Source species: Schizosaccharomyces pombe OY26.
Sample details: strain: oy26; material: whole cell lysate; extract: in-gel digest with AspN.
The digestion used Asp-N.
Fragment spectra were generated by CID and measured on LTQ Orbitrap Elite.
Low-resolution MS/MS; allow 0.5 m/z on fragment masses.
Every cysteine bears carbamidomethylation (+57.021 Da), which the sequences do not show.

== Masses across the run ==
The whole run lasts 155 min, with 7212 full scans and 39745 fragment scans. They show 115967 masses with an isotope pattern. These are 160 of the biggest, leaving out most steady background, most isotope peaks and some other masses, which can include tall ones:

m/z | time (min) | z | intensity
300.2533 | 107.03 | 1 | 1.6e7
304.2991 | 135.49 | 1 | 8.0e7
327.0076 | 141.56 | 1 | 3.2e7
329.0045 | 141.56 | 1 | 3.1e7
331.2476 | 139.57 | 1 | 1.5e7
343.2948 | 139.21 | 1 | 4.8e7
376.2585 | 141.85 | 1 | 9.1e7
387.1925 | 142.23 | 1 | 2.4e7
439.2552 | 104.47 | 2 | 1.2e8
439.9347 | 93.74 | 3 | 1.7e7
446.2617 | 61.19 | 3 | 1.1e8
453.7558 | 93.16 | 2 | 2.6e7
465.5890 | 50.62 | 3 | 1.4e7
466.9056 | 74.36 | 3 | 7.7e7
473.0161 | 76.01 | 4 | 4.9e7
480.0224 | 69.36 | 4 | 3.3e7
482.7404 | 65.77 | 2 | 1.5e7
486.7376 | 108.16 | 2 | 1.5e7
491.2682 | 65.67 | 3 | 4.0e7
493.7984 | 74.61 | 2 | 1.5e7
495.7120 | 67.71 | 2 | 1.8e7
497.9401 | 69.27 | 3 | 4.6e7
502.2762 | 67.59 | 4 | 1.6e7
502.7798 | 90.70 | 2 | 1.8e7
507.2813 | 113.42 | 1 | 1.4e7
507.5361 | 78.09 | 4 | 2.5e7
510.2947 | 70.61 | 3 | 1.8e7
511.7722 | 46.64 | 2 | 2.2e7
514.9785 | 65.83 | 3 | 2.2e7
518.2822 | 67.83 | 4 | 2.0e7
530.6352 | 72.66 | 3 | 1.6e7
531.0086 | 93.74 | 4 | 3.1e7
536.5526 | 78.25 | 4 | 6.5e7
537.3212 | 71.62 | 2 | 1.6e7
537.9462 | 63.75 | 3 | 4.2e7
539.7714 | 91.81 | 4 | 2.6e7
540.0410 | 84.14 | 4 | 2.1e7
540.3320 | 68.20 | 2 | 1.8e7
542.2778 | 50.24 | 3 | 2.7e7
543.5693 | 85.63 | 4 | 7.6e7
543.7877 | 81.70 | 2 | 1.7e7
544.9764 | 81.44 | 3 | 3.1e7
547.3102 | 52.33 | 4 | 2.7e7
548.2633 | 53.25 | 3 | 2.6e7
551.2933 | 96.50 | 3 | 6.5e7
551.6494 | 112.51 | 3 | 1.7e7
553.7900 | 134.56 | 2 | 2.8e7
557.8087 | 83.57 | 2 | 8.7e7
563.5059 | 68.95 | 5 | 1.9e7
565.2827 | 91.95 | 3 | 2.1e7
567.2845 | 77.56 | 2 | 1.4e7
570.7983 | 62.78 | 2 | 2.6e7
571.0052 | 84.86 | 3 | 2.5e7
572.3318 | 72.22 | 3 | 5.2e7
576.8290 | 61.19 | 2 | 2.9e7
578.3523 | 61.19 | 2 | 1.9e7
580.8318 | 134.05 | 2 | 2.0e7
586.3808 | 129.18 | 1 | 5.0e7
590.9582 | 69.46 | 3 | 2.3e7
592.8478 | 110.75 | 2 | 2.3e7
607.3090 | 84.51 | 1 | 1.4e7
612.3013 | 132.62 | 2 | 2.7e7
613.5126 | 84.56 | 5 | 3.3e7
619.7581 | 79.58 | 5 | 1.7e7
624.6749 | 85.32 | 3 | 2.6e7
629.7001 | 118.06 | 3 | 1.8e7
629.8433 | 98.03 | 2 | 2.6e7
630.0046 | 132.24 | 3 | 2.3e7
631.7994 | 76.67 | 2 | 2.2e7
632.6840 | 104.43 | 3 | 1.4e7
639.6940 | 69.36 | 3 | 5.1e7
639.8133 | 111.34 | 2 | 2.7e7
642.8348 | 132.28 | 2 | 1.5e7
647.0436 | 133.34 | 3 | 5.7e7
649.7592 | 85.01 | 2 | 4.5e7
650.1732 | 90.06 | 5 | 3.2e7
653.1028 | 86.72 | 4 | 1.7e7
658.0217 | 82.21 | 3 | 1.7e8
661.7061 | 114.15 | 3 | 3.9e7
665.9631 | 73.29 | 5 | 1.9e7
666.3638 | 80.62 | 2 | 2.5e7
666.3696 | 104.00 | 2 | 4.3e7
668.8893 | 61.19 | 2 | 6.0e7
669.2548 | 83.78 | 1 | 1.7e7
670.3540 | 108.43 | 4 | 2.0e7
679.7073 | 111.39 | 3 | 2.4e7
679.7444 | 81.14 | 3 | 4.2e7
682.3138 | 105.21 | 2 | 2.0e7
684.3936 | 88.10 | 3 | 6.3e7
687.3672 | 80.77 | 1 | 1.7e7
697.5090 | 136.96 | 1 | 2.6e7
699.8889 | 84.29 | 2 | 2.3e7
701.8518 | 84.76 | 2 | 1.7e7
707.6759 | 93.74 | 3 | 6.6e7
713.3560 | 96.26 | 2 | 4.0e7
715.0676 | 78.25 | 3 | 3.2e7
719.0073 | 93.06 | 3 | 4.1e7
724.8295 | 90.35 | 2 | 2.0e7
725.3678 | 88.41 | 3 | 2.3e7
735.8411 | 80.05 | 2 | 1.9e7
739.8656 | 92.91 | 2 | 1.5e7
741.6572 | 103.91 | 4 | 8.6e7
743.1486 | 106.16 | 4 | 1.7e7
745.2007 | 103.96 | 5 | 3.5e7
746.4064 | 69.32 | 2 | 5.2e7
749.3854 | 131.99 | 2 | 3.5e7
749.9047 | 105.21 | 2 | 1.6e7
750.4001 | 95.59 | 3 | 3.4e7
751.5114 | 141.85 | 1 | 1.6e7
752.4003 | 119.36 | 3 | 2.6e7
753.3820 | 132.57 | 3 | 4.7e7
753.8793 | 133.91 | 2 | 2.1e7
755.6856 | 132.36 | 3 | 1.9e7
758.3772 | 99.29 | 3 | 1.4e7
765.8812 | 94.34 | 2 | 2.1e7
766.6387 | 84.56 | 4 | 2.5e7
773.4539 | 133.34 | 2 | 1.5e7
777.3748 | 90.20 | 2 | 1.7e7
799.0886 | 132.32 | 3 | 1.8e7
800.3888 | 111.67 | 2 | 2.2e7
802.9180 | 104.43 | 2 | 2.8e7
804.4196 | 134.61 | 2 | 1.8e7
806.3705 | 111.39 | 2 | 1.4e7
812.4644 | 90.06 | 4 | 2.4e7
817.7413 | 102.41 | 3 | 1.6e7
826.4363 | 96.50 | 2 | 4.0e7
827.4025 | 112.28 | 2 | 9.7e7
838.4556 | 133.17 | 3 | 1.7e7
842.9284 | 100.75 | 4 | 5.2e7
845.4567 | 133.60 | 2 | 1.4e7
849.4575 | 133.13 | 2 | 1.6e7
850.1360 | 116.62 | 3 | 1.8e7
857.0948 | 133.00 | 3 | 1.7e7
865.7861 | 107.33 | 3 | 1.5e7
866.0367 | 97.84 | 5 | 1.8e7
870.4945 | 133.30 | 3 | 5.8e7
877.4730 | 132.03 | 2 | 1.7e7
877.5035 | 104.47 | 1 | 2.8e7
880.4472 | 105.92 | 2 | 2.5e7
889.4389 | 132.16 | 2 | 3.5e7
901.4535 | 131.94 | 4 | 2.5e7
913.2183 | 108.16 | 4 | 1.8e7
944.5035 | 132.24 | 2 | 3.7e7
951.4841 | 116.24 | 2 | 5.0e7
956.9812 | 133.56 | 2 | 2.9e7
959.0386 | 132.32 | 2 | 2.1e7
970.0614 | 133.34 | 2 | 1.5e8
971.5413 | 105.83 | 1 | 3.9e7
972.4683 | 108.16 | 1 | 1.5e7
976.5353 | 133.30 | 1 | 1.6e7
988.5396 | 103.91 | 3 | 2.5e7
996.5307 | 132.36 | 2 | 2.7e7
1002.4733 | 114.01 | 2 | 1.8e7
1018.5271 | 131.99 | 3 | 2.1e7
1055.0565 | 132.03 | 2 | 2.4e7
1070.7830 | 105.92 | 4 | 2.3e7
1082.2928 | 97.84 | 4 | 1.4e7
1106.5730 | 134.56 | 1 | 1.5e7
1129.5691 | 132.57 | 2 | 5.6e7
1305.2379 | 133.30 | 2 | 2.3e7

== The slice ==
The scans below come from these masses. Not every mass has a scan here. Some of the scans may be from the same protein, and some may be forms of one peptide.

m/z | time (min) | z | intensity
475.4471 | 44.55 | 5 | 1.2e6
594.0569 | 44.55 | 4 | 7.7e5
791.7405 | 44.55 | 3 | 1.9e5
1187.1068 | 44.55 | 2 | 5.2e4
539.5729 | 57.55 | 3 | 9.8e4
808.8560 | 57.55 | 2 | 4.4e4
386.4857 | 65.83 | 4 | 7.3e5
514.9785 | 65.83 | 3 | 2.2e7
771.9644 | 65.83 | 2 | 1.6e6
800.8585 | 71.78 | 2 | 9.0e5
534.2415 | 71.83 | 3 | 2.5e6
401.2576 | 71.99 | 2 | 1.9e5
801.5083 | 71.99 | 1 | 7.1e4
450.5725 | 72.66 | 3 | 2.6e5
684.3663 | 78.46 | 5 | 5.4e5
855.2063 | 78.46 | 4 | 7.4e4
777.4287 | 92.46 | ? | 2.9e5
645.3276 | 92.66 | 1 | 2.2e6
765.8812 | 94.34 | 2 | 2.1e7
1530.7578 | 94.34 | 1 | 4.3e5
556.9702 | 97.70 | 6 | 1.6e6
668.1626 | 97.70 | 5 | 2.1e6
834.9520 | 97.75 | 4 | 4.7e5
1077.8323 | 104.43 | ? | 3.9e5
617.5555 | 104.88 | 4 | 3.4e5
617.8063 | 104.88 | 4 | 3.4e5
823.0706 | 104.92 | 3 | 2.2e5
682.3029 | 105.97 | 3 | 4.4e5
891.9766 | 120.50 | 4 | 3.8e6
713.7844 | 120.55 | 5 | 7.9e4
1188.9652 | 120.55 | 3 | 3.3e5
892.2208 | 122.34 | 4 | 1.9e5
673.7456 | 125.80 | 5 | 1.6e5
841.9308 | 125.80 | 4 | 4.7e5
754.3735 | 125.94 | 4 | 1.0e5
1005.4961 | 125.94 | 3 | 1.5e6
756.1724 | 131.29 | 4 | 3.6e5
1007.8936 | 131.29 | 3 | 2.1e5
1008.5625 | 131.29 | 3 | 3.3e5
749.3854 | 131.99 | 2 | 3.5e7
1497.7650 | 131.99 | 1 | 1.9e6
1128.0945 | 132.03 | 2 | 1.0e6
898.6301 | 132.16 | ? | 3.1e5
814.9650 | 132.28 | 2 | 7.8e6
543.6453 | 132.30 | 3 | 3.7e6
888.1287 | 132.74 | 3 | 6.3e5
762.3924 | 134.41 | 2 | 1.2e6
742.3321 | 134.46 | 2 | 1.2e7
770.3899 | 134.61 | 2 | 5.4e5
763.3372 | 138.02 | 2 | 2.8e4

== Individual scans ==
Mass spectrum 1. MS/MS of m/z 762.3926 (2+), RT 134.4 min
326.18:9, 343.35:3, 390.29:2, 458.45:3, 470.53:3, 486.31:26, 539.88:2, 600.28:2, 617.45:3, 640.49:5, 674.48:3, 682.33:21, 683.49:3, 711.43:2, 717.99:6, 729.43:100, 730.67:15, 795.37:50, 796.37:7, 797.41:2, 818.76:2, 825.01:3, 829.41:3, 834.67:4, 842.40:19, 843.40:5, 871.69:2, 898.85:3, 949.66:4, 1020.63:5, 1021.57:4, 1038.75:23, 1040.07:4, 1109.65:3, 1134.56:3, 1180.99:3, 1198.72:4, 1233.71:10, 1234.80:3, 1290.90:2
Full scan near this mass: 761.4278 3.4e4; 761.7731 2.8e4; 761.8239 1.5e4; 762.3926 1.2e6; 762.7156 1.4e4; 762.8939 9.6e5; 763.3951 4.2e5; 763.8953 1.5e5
Peak identities: {"326.18": "b3", "390.29": "y5", "486.31": "b4", "682.33": "b6", "683.49": "b6 isotope", "711.43": "y8-H2O", "729.43": "y8", "795.37": "b7", "796.37": "b7 isotope", "842.40": "y9", "843.40": "y9 isotope", "1020.63": "y11-H2O", "1038.75": "y11", "1134.56": "b10", "1198.72": "y12", "1233.71": "b11", "1234.80": "b11 isotope"}
Possible sequences: {"[Delta:H(2)C(2)]-DALCPVLPELVGGSA": "fairly confident, 85%"}

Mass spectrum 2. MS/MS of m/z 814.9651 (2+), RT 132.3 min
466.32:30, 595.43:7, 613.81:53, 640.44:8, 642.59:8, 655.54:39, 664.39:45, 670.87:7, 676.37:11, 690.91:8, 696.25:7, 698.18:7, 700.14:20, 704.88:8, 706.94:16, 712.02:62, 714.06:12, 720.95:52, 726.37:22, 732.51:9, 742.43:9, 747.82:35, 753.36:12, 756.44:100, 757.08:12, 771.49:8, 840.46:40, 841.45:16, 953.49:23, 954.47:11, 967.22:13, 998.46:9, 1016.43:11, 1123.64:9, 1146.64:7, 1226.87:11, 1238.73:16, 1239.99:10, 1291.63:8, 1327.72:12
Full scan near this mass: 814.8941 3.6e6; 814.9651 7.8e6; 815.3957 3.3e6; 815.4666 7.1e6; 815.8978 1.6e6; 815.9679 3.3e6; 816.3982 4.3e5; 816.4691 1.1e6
Peak identities: {"613.81": "b11++", "664.39": "b12++", "720.95": "b13++", "742.43": "b7", "756.44": "b14++ or y7-NH3", "1226.87": "b11", "1327.72": "b12"}
Possible sequences: {"DIDTLAINTIRTLAV": "leaning, 75%"}

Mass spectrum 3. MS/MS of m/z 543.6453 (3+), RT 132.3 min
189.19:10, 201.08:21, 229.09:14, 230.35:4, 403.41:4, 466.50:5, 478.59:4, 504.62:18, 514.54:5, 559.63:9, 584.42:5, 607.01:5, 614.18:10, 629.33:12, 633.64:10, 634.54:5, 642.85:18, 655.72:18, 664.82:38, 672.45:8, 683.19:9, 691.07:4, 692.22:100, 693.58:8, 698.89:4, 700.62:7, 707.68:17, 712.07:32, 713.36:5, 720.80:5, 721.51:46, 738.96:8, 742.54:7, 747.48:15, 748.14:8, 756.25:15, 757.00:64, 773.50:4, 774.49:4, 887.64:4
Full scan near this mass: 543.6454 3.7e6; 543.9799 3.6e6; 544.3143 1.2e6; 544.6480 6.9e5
Peak identities: {"189.19": "y2", "201.08": "a2", "229.09": "b2", "403.41": "y4", "559.63": "y5", "614.18": "b11++", "629.33": "b6", "664.82": "b12++", "672.45": "y6", "692.22": "y13-H2O++", "712.07": "b13-H2O++", "720.80": "b13++", "742.54": "b7", "747.48": "b14-H2O++", "773.50": "y7", "887.64": "y8"}
Possible sequences: {"DIDTLAINTIRTLAV": "confident, 99%"}

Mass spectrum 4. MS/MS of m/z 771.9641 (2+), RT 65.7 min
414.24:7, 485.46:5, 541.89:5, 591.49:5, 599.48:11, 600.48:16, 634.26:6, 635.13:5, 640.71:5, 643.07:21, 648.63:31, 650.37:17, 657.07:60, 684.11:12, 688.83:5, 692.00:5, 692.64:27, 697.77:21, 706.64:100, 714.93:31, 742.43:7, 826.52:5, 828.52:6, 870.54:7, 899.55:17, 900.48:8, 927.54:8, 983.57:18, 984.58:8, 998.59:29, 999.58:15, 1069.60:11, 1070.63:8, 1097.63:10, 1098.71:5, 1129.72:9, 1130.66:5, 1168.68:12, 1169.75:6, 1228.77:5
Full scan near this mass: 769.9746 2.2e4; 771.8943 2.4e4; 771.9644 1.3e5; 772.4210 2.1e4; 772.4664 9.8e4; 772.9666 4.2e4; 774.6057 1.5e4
Peak identities: {"414.24": "b4", "485.46": "b5", "600.48": "b11++", "650.37": "y12++", "657.07": "b12++", "706.64": "b13++", "714.93": "y13++", "742.43": "b7", "870.54": "b8", "983.57": "b9", "984.58": "b9 isotope", "1070.63": "b10", "1129.72": "y10", "1130.66": "y10 isotope", "1228.77": "y11"}
Possible sequences: {"DKAVATRKLSEIVL": "confident, 99%"}

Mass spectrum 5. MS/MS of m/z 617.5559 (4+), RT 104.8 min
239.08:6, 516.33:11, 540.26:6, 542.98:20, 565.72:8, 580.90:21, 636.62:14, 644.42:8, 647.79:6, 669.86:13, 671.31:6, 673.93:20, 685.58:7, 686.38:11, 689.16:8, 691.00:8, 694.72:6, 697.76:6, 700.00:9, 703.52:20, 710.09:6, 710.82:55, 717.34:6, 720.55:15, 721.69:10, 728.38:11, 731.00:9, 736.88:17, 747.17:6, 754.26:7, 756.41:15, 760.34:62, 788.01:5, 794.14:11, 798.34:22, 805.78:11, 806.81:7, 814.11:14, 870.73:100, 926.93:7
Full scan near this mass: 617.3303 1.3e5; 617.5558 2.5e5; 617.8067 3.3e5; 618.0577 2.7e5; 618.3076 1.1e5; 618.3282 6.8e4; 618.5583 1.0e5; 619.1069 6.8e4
Peak identities: {"516.33": "y5", "542.98": "b13+++ or y10++", "580.90": "b14+++", "703.52": "b17+++ or y18+++", "720.55": "b12++", "728.38": "y7", "760.34": "b19+++", "798.34": "y14++ or b20+++", "870.73": "b14++", "926.93": "b15++"}
Possible sequences: {"DEDVEKRFEAYGWNIVRVANG": "fairly confident, 90%"}

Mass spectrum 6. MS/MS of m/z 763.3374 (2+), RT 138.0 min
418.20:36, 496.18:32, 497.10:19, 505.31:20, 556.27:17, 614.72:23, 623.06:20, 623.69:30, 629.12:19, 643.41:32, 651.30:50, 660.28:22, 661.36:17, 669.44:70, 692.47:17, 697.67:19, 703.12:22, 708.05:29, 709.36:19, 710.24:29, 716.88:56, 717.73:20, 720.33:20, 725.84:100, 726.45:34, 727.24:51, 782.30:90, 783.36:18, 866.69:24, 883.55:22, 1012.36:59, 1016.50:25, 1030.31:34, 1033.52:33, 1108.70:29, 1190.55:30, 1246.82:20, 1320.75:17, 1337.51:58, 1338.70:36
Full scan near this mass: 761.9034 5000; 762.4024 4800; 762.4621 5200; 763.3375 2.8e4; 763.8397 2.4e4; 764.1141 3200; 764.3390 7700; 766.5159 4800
Peak identities: {"418.20": "b3", "496.18": "y4", "505.31": "b4", "643.41": "y5", "782.30": "b6", "783.36": "b6 isotope", "883.55": "b7", "1012.36": "b8-H2O", "1030.31": "b8", "1108.70": "y9", "1190.55": "b9", "1337.51": "b10", "1338.70": "b10 isotope"}
Possible sequences: {"[Acetyl]-DLFSNYTFCFLG": "fairly confident, 85%"}

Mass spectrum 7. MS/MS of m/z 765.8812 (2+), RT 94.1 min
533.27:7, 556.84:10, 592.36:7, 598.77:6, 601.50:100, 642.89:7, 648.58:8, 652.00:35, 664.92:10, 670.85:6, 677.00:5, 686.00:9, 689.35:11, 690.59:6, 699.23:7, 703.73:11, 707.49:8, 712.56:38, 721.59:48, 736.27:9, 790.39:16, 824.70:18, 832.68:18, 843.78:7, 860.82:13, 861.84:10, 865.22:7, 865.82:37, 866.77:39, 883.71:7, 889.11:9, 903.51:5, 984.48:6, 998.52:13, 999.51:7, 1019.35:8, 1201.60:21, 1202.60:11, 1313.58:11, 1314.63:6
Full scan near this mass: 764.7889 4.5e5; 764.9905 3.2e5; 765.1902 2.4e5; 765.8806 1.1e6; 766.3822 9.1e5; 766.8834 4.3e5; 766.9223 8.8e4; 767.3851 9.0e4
Peak identities: {"533.27": "y5", "592.36": "y11-H2O++", "601.50": "y11++", "642.89": "y12-H2O++", "652.00": "y12++", "686.00": "b12++", "689.35": "y6", "721.59": "b13++", "790.39": "y7", "903.51": "y8", "998.52": "b9", "1201.60": "y11", "1202.60": "y11 isotope", "1313.58": "b11", "1314.63": "b11 isotope"}
Possible sequences: {"DLTPSNLTRWEGAA": "confident, 99%"}

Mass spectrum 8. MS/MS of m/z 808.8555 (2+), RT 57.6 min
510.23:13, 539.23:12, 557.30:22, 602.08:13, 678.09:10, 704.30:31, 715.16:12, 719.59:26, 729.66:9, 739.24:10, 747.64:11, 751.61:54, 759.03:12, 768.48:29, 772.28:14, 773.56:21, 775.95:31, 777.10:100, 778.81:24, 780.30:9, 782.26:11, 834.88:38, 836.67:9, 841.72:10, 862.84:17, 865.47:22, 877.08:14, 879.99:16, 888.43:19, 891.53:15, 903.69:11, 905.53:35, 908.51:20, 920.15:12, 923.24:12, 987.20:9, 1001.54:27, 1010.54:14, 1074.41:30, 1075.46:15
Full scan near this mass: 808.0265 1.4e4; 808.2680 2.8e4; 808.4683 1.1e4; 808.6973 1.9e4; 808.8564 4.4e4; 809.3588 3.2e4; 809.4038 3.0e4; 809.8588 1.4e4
Peak identities: {"751.61": "y13++", "1074.41": "y9", "1075.46": "y9 isotope"}
Possible sequences: {"DGIEKGFREAM[Oxidation]SCT": "fairly confident, 90%"}

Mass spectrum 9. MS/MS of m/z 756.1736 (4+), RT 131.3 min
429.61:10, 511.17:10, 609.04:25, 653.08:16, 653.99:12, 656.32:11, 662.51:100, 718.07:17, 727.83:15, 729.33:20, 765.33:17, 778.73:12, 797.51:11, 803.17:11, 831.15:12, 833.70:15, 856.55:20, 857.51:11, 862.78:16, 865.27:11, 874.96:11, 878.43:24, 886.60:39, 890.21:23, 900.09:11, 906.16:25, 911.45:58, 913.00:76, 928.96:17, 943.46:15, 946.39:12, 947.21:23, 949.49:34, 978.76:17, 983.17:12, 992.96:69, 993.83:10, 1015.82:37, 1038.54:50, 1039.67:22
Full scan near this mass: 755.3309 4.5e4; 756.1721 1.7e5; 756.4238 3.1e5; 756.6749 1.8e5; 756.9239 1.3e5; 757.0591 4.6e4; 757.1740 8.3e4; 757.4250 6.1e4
Peak identities: {"662.51": "b18+++", "729.33": "y8", "765.33": "b21+++", "878.43": "b24+++", "911.45": "b25+++", "913.00": "b17++", "949.49": "b27+++", "992.96": "b18++", "1038.54": "y11", "1039.67": "y11 isotope"}
Possible sequences: {"DKAVATRKLSEIVLDALCPVLPELVGGSA": "fairly confident, 90%"}

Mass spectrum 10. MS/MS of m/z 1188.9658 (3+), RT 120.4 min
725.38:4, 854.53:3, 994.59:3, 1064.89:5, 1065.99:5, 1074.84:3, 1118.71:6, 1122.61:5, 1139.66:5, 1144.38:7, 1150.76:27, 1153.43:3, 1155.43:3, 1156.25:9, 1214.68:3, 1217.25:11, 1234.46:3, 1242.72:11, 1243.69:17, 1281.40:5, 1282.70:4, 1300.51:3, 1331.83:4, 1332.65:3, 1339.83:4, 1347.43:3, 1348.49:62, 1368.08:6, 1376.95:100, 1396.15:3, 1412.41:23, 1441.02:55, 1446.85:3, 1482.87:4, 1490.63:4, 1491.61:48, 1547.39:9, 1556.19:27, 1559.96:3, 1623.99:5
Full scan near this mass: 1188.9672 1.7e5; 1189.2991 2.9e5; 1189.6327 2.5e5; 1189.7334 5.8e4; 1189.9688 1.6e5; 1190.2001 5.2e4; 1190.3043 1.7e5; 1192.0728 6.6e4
Peak identities: {"1242.72": "y26++", "1243.69": "y12-H2O", "1300.51": "b28++", "1446.85": "y14", "1559.96": "y15"}
Possible sequences: {"DLNIETGAGPLGQGIASAVGLAIGKAHSAAVYNKPGF": "tentative, 60%"}

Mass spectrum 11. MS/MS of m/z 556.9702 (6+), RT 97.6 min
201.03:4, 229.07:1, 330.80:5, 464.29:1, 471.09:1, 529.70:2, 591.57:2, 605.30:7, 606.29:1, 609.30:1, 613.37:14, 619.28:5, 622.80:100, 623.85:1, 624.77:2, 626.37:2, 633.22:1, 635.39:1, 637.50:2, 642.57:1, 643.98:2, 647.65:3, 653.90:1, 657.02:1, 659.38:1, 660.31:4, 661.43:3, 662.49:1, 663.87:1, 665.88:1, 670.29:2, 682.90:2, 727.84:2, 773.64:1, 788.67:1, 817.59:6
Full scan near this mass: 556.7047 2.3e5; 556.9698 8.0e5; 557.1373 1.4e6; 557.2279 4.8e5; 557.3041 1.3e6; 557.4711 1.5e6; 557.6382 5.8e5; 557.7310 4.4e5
Peak identities: {"201.03": "a2", "330.80": "y6++", "660.31": "y6"}
Possible sequences: {"DLSNQLERILSRKFPEGWEKHLPVYKPG": "fairly confident, 90%"}

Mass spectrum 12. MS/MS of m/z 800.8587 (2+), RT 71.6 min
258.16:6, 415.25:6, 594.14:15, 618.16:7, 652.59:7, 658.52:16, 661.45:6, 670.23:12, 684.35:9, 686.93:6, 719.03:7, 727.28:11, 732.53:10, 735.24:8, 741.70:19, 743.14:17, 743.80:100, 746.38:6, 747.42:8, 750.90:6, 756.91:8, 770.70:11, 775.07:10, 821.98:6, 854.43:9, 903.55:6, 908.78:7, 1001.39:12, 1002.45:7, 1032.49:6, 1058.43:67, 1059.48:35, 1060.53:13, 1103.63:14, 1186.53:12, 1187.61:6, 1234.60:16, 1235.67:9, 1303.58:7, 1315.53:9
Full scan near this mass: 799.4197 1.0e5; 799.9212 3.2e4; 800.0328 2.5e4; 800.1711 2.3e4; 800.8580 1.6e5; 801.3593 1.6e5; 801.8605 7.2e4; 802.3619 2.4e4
Peak identities: {"258.16": "a3", "415.25": "b4", "594.14": "y10++", "658.52": "y11++", "661.45": "b12++", "743.80": "y13++", "747.42": "b7", "854.43": "y7", "903.55": "b8", "1001.39": "y8", "1002.45": "y8 isotope", "1032.49": "b9", "1058.43": "y9", "1059.48": "y9 isotope", "1103.63": "b10", "1186.53": "y10", "1187.61": "y10 isotope", "1234.60": "b11", "1235.67": "b11 isotope", "1303.58": "b12-H2O", "1315.53": "y11"}
Possible sequences: {"DGIEKGFREAMSCT": "confident, 99%"}

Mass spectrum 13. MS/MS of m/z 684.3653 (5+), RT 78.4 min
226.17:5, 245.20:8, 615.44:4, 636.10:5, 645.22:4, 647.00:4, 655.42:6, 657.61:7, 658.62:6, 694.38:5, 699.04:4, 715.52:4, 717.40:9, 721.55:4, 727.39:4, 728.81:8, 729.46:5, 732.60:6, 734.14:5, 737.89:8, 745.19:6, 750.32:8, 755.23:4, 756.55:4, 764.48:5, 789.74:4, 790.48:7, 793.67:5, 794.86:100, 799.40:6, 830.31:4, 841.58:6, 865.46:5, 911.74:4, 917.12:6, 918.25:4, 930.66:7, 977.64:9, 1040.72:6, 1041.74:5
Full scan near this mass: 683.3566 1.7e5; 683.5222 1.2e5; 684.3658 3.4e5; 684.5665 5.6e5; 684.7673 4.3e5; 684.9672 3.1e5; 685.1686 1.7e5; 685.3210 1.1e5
Peak identities: {"226.17": "b2-H2O", "245.20": "y2", "727.39": "y7", "764.48": "b7-H2O", "930.66": "y18++", "1040.72": "y20++"}
Possible sequences: {"DKPTLINLKTTIGYGSELQGTHSVHGSPLKPE": "fairly confident, 90%"}

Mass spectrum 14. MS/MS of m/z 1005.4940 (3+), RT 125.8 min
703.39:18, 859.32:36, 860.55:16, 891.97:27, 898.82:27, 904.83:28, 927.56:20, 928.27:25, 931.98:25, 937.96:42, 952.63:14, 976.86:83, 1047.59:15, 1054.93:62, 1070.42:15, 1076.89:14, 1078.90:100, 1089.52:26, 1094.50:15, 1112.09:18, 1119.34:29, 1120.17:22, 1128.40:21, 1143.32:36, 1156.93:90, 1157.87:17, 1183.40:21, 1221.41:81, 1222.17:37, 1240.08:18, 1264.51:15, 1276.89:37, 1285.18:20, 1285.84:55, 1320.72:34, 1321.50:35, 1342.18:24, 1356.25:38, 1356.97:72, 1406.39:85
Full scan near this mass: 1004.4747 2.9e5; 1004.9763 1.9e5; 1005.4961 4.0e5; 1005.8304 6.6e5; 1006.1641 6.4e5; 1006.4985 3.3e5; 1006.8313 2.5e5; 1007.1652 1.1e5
Peak identities: {"703.39": "b6", "859.32": "b8", "891.97": "y16++", "904.83": "b26+++", "928.27": "b9-H2O", "1078.90": "y20++", "1119.34": "y21-H2O++", "1128.40": "y21++", "1156.93": "y22++ or y10", "1221.41": "y23++", "1264.51": "b24++", "1285.18": "y24++", "1320.72": "b25++", "1342.18": "y25++", "1356.25": "b26++"}
Possible sequences: {"DGCLQEGVSSEACSLAGHLKLSNLIAVW": "fairly confident, 90%"}

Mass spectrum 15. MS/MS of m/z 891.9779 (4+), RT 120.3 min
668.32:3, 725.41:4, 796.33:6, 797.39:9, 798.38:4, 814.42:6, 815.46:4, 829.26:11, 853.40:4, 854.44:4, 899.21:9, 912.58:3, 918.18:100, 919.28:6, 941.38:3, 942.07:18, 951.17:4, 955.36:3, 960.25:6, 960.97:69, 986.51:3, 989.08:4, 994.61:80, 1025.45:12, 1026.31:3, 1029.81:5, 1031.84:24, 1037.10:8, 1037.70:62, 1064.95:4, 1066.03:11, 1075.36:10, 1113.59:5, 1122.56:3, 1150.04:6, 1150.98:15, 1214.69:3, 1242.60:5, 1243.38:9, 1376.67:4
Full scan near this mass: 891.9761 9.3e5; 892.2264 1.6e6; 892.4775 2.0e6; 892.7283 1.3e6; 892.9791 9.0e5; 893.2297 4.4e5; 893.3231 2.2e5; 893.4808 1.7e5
Peak identities: {"668.32": "b6-H2O", "796.33": "b8-H2O", "797.39": "b8-NH3", "798.38": "b8-NH3 isotope", "814.42": "b8", "815.46": "b8 isotope", "829.26": "y26+++", "853.40": "b9-H2O", "899.21": "y28+++", "918.18": "y29+++", "960.97": "y31+++", "994.61": "b22-H2O++ or y32+++", "1029.81": "y21++", "1037.70": "y33+++", "1075.36": "y34+++", "1150.04": "y24++", "1150.98": "y36+++", "1242.60": "y26++"}
Possible sequences: {"DLNIETGAGPLGQGIASAVGLAIGKAHSAAVYNKPGF": "fairly confident, 90%"}

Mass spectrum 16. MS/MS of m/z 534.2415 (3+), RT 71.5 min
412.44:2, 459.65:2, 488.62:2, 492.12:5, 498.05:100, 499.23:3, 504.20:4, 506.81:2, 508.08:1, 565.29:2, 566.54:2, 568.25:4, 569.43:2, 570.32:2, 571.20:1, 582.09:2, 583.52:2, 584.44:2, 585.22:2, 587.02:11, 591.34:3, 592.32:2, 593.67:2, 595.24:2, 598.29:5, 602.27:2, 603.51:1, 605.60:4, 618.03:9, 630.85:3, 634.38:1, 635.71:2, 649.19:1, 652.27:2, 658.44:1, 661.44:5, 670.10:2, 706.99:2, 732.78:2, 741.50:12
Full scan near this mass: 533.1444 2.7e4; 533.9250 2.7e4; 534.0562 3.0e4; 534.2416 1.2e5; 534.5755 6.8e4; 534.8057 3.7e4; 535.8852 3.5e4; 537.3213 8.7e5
Peak identities: {"498.05": "y4", "499.23": "y4 isotope", "618.03": "b11++", "661.44": "b12++", "741.50": "b13++"}
Possible sequences: {"DGIEKGFREAMSCT": "confident, 99%"}

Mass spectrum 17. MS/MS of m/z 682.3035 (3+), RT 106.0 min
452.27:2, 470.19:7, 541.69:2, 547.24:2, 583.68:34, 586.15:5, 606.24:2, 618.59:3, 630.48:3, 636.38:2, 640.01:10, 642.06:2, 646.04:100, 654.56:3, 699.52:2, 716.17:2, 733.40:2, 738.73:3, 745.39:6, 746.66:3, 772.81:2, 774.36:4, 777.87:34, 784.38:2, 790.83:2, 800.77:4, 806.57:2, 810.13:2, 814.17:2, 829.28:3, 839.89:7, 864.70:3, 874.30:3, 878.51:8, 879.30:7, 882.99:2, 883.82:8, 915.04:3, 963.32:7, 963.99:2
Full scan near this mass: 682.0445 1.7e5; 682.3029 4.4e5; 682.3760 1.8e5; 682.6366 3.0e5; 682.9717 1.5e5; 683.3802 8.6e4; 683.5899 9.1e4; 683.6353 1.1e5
Peak identities: {"883.82": "b16++", "915.04": "y16++"}
Possible sequences: {"DTDLDGIEKGFREAMSCT": "fairly confident, 90%"}

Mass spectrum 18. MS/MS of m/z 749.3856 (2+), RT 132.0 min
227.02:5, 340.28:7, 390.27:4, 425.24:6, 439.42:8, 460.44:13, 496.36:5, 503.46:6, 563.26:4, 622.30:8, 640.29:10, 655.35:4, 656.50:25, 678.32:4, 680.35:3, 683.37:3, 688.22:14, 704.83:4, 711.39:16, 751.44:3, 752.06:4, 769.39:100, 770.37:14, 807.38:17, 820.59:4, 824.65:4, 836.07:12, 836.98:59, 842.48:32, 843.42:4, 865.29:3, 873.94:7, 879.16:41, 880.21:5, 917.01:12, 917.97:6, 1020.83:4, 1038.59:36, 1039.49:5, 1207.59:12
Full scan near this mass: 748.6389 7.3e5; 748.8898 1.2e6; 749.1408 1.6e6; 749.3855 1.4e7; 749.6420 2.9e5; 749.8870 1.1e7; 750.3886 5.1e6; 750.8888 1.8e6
Against scan 1, the neutral mass is about 26.01 Da lighter. The peaks in common include that scan's y5, y9 and y11. Shifted by that mass: scan 1's b4 to 460.44, b6 to 656.50, b7 to 769.39, b11 to 1207.59.
Peak identities: {"390.27": "y5", "460.44": "b4", "503.46": "y6", "656.50": "b6", "711.39": "y8-H2O", "751.44": "b7-H2O", "769.39": "b7", "770.37": "b7 isotope", "824.65": "y9-H2O", "842.48": "y9", "843.42": "y9 isotope", "1038.59": "y11", "1039.49": "y11 isotope", "1207.59": "b11"}
Possible sequences: {"DALCPVLPELVGGSA": "fairly confident, 90%"}

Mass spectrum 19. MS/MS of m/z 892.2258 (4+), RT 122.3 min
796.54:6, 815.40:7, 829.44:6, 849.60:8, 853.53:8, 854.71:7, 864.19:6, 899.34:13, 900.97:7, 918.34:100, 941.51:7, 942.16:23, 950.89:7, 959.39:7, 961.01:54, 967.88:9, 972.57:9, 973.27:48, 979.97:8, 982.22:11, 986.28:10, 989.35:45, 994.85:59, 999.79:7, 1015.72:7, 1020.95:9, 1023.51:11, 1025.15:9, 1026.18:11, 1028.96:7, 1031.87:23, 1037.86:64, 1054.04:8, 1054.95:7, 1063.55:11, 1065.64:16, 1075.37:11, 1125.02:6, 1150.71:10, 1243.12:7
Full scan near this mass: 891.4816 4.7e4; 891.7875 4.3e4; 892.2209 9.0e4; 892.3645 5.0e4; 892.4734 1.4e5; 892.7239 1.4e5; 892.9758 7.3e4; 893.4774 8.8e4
Peak identities: {"900.97": "y18++", "961.01": "y31+++", "967.88": "b21++", "986.28": "y20++", "1063.55": "b11-H2O"}
Possible sequences: {"DLNIETGAGPLGQGIASAVGLAIGKAHSAAVYNKPGF picked at isotope +1": "tentative, 50%"}

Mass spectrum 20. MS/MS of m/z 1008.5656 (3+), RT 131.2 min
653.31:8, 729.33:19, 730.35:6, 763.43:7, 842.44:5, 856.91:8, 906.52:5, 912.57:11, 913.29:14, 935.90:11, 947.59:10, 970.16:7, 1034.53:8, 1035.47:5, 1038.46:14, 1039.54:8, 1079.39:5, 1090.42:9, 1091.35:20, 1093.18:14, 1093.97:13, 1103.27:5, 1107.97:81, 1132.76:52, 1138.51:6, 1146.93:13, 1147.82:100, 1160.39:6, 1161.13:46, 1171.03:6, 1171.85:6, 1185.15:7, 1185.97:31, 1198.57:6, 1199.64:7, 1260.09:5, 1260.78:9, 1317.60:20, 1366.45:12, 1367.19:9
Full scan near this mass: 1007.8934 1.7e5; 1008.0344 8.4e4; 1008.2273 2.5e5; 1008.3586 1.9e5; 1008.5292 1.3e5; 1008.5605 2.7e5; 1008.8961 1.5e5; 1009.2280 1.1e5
Peak identities: {"729.33": "y8", "730.35": "y8 isotope", "842.44": "y9", "912.57": "b17++", "1038.46": "y11", "1039.54": "y11 isotope", "1090.42": "b20++", "1146.93": "b21++", "1198.57": "y12", "1199.64": "b11", "1366.45": "b25++"}
Possible sequences: {"DKAVATRKLSEIVLDALCPVLPELVGGSA picked at isotope +2": "fairly confident, 90%"}

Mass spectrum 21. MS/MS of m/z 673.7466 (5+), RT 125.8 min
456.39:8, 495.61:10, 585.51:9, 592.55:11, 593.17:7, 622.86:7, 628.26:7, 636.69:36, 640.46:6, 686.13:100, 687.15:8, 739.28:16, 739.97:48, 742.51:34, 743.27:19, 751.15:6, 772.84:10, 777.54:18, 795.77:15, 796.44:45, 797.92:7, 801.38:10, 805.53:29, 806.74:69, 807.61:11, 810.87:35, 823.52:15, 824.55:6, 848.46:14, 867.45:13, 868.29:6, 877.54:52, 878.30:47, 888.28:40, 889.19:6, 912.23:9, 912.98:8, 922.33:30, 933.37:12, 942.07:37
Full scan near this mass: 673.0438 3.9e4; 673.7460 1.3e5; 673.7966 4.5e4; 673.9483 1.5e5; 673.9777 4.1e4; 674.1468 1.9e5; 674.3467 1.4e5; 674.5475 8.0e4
Peak identities: {"585.51": "y14+++ or y5-H2O", "592.55": "b15+++", "636.69": "b11++", "686.13": "b12++", "742.51": "b13++", "772.84": "b19+++", "805.53": "y7-H2O", "806.74": "b14++", "823.52": "y7", "824.55": "y7 isotope", "877.54": "y14++", "888.28": "b15++"}
Possible sequences: {"DRFILSNGHACVLQYIMCHLLGYKLTIE": "fairly confident, 90%"}

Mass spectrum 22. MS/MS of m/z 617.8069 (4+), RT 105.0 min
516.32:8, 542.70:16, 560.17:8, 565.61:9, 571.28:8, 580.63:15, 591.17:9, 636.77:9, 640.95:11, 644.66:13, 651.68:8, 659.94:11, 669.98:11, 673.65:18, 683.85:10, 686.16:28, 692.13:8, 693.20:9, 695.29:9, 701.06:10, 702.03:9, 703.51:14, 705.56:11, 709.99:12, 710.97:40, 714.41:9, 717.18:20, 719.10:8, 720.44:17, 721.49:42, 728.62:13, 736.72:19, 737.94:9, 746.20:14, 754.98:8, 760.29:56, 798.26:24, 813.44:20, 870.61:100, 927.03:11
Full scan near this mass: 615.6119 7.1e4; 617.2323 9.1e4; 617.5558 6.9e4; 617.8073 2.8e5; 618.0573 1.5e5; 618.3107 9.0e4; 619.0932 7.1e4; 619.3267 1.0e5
Peak identities: {"516.32": "y5", "692.13": "b11++", "720.44": "b12++", "728.62": "y7", "760.29": "b19+++", "813.44": "b13++", "870.61": "b14++", "927.03": "b15++"}
Possible sequences: {"DEDVEKRFEAYGWNIVRVANG picked at isotope +1": "confident, 99%"}

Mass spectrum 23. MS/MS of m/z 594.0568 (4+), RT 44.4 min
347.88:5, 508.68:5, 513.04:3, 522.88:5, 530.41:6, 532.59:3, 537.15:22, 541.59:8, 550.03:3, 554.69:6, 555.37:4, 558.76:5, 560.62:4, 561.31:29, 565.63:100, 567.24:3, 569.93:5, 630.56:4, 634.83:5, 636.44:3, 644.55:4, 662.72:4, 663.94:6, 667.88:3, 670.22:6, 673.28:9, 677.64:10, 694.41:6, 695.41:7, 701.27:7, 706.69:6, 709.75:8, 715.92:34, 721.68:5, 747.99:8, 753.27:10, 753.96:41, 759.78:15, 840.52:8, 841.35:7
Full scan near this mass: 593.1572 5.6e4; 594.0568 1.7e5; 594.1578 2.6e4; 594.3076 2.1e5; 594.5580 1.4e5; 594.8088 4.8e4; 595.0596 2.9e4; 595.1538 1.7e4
Peak identities: {"537.15": "b9++", "644.55": "b11++", "673.28": "y18+++", "694.41": "y6", "715.92": "y19+++", "840.52": "b15++"}
Possible sequences: {"DLKQFRQVGSKTPGHPETHNP": "fairly confident, 90%"}

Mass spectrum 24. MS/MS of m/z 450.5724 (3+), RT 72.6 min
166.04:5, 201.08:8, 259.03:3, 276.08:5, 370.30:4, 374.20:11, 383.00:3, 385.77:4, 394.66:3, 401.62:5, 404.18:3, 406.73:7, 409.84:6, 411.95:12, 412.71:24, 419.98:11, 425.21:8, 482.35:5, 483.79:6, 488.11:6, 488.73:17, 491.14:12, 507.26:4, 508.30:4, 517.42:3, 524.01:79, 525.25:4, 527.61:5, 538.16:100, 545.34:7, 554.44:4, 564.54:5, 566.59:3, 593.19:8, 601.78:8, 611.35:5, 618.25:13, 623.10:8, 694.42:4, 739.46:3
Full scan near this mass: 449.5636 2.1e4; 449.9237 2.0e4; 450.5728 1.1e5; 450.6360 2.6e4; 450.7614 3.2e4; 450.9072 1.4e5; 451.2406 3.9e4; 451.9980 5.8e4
Peak identities: {"166.04": "y1", "276.08": "b2", "419.98": "y7++", "425.21": "b7-H2O++", "488.73": "y8++", "491.14": "b8++", "538.16": "y9++", "564.54": "b9++", "593.19": "b10++ or b5-H2O", "618.25": "y10++"}
Possible sequences: {"DCVHVKKLFGF": "confident, 99%"}

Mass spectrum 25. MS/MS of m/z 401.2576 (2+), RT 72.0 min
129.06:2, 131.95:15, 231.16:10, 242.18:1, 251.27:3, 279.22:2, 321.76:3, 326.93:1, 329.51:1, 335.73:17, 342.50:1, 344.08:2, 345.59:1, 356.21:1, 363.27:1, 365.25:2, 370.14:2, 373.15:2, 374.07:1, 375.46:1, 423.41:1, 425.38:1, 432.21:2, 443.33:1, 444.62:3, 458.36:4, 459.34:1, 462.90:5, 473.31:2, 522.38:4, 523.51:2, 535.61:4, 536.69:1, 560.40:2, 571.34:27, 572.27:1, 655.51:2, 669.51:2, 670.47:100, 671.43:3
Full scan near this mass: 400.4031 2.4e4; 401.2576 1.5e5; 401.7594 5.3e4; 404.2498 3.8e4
Peak identities: {"131.95": "y1", "231.16": "y2", "335.73": "b6++", "344.08": "y3", "458.36": "b4", "459.34": "b4 isotope", "473.31": "y4", "571.34": "b5", "572.27": "b5 isotope", "655.51": "y6-H2O", "670.47": "b6", "671.43": "b6 isotope"}
Possible sequences: {"KLSEIVL": "fairly confident, 90%", "KITDLVL": "doubtful, 5%"}
The evidence is split between these peptides.

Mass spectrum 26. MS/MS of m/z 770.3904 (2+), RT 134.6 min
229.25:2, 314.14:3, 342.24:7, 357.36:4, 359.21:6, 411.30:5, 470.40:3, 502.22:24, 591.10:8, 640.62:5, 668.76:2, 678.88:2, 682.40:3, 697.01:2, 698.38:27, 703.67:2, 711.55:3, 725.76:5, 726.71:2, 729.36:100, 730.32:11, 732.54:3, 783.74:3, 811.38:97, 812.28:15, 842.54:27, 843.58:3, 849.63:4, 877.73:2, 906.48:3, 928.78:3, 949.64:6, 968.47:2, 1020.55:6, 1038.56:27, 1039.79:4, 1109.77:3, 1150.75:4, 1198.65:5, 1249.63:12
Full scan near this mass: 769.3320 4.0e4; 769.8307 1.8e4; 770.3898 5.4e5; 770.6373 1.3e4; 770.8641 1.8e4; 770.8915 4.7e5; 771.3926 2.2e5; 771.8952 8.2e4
Compared with scan 18, the neutral mass is about 42.01 Da heavier. Shared peaks include scan 18's y9 and y11. Shifted by that mass: that scan's b4 to 502.22, b6 to 698.38, b7 to 811.38, b11 to 1249.63.
Peak identities: {"229.25": "b2", "314.14": "a3", "342.24": "b3", "502.22": "b4", "698.38": "b6", "729.36": "y8", "730.32": "y8 isotope", "811.38": "b7", "812.28": "b7 isotope", "842.54": "y9", "843.58": "y9 isotope", "1020.55": "y11-H2O", "1038.56": "y11", "1150.75": "b10", "1198.65": "y12", "1249.63": "b11"}
Possible sequences: {"[Acetyl]-DALCPVLPELVGGSA": "fairly confident, 85%"}

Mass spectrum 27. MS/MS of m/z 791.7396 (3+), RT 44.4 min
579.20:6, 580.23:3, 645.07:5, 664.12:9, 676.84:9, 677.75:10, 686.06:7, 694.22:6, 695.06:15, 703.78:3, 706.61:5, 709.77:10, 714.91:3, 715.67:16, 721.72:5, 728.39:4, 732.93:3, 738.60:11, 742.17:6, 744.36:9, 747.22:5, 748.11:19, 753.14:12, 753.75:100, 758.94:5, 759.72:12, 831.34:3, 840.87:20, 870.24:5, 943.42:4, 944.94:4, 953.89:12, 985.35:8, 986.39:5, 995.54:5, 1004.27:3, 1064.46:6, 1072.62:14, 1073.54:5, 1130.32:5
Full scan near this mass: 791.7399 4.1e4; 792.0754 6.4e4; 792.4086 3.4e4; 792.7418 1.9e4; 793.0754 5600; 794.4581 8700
Peak identities: {"579.20": "y5-H2O", "694.22": "y6", "695.06": "b12++", "715.67": "b19+++ or y19+++", "753.75": "y20+++ or b20+++", "831.34": "y7", "840.87": "b15++", "870.24": "y8-H2O", "953.89": "b17++", "985.35": "y9", "986.39": "y9 isotope", "1072.62": "b19++ or b9"}
Possible sequences: {"DLKQFRQVGSKTPGHPETHNP": "fairly confident, 90%"}

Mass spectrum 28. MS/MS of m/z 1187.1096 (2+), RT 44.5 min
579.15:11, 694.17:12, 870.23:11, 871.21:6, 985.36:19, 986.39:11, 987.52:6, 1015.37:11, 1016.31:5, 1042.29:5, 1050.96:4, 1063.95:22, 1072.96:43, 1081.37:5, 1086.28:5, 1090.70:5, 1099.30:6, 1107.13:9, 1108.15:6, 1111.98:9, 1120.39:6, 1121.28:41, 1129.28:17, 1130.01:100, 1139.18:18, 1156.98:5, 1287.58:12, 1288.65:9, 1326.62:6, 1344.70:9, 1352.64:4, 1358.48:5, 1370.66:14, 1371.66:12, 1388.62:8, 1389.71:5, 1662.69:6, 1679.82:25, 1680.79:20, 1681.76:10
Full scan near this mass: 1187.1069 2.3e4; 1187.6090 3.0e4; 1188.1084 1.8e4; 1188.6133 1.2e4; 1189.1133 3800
Peak identities: {"579.15": "y5-H2O", "694.17": "y6", "870.23": "y8-H2O", "985.36": "y9", "986.39": "y9 isotope", "1015.37": "b8", "1016.31": "b8 isotope", "1072.96": "y19++", "1086.28": "y10", "1129.28": "y20++ or b20++", "1287.58": "b11", "1288.65": "b11 isotope", "1358.48": "y13", "1370.66": "b12-H2O", "1388.62": "b12", "1389.71": "b12 isotope", "1662.69": "b15-NH3", "1679.82": "b15", "1680.79": "b15 isotope"}
Possible sequences: {"DLKQFRQVGSKTPGHPETHNP": "fairly confident, 90%"}

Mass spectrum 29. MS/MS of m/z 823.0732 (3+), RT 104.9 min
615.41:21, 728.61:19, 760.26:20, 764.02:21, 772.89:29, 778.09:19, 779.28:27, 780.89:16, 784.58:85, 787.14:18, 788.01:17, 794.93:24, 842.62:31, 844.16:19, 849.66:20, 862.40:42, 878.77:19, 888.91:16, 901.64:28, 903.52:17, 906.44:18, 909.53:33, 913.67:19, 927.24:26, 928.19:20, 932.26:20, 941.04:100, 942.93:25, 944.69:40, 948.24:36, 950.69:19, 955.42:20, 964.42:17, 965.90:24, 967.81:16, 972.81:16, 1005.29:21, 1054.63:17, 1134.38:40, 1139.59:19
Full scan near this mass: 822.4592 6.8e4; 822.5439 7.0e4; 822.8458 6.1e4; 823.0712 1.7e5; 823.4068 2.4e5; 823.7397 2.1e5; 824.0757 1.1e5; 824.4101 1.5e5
Peak identities: {"615.41": "y6", "728.61": "y7", "842.62": "y8", "927.24": "b15++", "1005.29": "y17++", "1054.63": "b17++ or y18++", "1139.59": "b19++"}
Possible sequences: {"DEDVEKRFEAYGWNIVRVANG": "fairly confident, 90%"}

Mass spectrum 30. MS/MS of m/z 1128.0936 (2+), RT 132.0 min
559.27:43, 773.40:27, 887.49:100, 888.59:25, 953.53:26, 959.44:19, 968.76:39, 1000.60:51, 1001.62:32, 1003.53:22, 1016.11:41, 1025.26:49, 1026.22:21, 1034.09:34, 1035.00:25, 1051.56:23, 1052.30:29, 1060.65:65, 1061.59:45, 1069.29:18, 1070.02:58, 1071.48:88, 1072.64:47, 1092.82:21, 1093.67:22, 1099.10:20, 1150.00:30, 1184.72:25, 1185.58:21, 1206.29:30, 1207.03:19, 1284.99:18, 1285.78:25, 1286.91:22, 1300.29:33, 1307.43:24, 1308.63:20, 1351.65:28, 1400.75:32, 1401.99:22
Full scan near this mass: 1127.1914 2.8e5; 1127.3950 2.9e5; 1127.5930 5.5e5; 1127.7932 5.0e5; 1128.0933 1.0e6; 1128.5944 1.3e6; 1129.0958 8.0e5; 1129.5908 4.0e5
Compared with scan 3, this peptide measures about 626.26 Da heavier. Shared peaks include scan 3's y5, y7 and y8.
Peak identities: {"559.27": "y5", "773.40": "y7", "887.49": "y8", "888.59": "y8 isotope", "1000.60": "y9", "1001.62": "y9 isotope", "1034.09": "y19++ or b19++", "1071.48": "y10 or b10", "1184.72": "y11", "1185.58": "y11 isotope", "1285.78": "y12", "1286.91": "y12 isotope", "1400.75": "y13"}
Possible sequences: {"TSSSYTDIDTLAINTIRTLAV": "confident, 99%"}

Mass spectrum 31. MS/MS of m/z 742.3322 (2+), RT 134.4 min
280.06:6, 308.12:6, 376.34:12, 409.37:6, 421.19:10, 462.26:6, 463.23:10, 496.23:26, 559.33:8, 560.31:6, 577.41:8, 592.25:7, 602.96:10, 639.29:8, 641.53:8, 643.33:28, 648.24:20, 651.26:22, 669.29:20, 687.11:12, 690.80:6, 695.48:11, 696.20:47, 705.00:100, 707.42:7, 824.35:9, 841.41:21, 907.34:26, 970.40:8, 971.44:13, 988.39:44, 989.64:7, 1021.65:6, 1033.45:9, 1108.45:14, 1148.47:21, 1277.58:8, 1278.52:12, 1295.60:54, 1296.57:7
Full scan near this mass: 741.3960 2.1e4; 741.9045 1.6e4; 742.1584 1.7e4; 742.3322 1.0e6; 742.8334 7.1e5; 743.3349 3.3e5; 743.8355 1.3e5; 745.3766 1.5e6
Compared with scan 6, this peptide measures about 42.01 Da lighter. Recurring here: that scan's y4, y5 and y9. Moved by the same mass: scan 6's b3 to 376.34, b4 to 463.23, b7 to 841.41, b8 to 988.39, b9 to 1148.47.
Peak identities: {"376.34": "b3", "463.23": "b4", "496.23": "y4", "559.33": "b5-H2O", "577.41": "b5", "643.33": "y5", "824.35": "b7-NH3", "841.41": "b7", "907.34": "y7", "970.40": "b8-H2O", "971.44": "b8-NH3", "988.39": "b8", "1021.65": "y8", "1108.45": "y9", "1148.47": "b9", "1277.58": "b10-H2O", "1278.52": "b10-NH3", "1295.60": "b10", "1296.57": "b10 isotope"}
Possible sequences: {"DLFSNYTFCFLG": "confident, 99%"}

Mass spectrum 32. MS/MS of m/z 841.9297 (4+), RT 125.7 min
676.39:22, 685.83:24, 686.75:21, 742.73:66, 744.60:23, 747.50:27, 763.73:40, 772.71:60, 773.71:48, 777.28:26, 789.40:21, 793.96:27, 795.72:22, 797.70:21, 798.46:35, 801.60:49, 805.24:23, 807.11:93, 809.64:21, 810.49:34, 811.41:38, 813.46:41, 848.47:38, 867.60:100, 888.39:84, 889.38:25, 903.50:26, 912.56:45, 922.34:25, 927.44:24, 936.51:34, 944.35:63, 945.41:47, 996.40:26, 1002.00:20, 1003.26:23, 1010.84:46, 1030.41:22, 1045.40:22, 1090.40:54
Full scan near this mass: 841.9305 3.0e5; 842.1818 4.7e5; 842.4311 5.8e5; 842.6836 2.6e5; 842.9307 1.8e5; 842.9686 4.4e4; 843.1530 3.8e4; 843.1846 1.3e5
Peak identities: {"685.83": "b12++", "888.39": "b15++", "903.50": "b8", "936.51": "y8", "944.35": "b16++", "1090.40": "b18++"}
Possible sequences: {"DRFILSNGHACVLQYIMCHLLGYKLTIE": "fairly confident, 90%"}

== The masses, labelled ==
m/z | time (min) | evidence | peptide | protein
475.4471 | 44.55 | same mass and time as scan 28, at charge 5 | DLKQFRQVGSKTPGHPETHNP | SPBC2G5.05
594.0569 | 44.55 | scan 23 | DLKQFRQVGSKTPGHPETHNP | SPBC2G5.05
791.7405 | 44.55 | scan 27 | DLKQFRQVGSKTPGHPETHNP | SPBC2G5.05
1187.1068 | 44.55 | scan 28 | DLKQFRQVGSKTPGHPETHNP | SPBC2G5.05
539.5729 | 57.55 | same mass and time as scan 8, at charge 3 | DGIEKGFREAM[Oxidation]SCT | SPBC2G5.05
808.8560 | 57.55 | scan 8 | DGIEKGFREAM[Oxidation]SCT | SPBC2G5.05
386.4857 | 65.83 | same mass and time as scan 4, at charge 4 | DKAVATRKLSEIVL | SPBC2G5.05
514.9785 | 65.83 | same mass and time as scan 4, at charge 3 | DKAVATRKLSEIVL | SPBC2G5.05
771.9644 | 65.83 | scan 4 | DKAVATRKLSEIVL | SPBC2G5.05
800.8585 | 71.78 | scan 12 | DGIEKGFREAMSCT | SPBC2G5.05
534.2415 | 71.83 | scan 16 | DGIEKGFREAMSCT | SPBC2G5.05
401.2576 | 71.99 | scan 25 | KLSEIVL | SPBC2G5.05
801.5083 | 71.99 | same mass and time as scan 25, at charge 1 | KLSEIVL | SPBC2G5.05
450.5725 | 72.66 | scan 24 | DCVHVKKLFGF | SPBC2G5.05
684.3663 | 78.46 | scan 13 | DKPTLINLKTTIGYGSELQGTHSVHGSPLKPE | SPBC2G5.05
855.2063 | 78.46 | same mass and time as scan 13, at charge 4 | DKPTLINLKTTIGYGSELQGTHSVHGSPLKPE | SPBC2G5.05
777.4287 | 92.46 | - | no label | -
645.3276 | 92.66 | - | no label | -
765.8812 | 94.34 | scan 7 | DLTPSNLTRWEGAA | SPBC2G5.05
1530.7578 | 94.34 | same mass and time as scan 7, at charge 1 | DLTPSNLTRWEGAA | SPBC2G5.05
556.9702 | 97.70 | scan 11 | DLSNQLERILSRKFPEGWEKHLPVYKPG | SPBC2G5.05
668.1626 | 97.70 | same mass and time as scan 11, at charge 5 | DLSNQLERILSRKFPEGWEKHLPVYKPG | SPBC2G5.05
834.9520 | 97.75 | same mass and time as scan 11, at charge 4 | DLSNQLERILSRKFPEGWEKHLPVYKPG | SPBC2G5.05
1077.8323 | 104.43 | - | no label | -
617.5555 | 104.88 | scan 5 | DEDVEKRFEAYGWNIVRVANG | SPBC2G5.05
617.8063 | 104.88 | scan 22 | DEDVEKRFEAYGWNIVRVANG picked at isotope +1 | SPBC2G5.05
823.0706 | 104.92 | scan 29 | DEDVEKRFEAYGWNIVRVANG | SPBC2G5.05
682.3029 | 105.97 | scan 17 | DTDLDGIEKGFREAMSCT | SPBC2G5.05
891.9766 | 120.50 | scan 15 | DLNIETGAGPLGQGIASAVGLAIGKAHSAAVYNKPGF | SPBC2G5.05
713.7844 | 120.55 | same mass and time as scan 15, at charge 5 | DLNIETGAGPLGQGIASAVGLAIGKAHSAAVYNKPGF | SPBC2G5.05
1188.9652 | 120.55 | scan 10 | DLNIETGAGPLGQGIASAVGLAIGKAHSAAVYNKPGF (uncertain) | SPBC2G5.05, if the peptide is right
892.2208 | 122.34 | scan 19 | DLNIETGAGPLGQGIASAVGLAIGKAHSAAVYNKPGF picked at isotope +1 (uncertain) | SPBC2G5.05, if the peptide is right
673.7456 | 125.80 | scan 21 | DRFILSNGHACVLQYIMCHLLGYKLTIE | SPBC2G5.05
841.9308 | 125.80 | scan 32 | DRFILSNGHACVLQYIMCHLLGYKLTIE | SPBC2G5.05
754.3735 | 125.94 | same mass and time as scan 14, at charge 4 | DGCLQEGVSSEACSLAGHLKLSNLIAVW | SPBC2G5.05
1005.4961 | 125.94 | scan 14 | DGCLQEGVSSEACSLAGHLKLSNLIAVW | SPBC2G5.05
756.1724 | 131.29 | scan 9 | DKAVATRKLSEIVLDALCPVLPELVGGSA | SPBC2G5.05
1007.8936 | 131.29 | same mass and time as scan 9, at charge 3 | DKAVATRKLSEIVLDALCPVLPELVGGSA | SPBC2G5.05
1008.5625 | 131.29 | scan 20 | DKAVATRKLSEIVLDALCPVLPELVGGSA picked at isotope +2 | SPBC2G5.05
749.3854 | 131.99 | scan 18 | DALCPVLPELVGGSA | SPBC2G5.05
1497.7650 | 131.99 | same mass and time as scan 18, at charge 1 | DALCPVLPELVGGSA | SPBC2G5.05
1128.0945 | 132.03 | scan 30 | TSSSYTDIDTLAINTIRTLAV | SPBC2G5.05
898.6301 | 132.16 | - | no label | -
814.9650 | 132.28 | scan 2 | DIDTLAINTIRTLAV (uncertain) | SPBC2G5.05, if the peptide is right
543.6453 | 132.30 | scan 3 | DIDTLAINTIRTLAV | SPBC2G5.05
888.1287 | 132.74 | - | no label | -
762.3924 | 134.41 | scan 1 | [Delta:H(2)C(2)]-DALCPVLPELVGGSA | SPBC2G5.05
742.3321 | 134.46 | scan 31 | DLFSNYTFCFLG | SPBC2G5.05
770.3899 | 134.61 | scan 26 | [Acetyl]-DALCPVLPELVGGSA | SPBC2G5.05
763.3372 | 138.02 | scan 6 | [Acetyl]-DLFSNYTFCFLG | SPBC2G5.05

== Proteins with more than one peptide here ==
- Scans 1, 3, 4, 5, 6, 7, 8, 9, 11, 12, 13, 14, 15, 16, 17, 18, 20, 21, 22, 23, 24, 25, 26, 27, 28, 29, 30, 31 and 32: 18 peptides of Probable transketolase (SPBC2G5.05, Q9URM2). These scans cover residues 2-22, 64-189, 205-286 and 329-399 of its 685 residues. Scans 2, 10 and 19 may belong here too.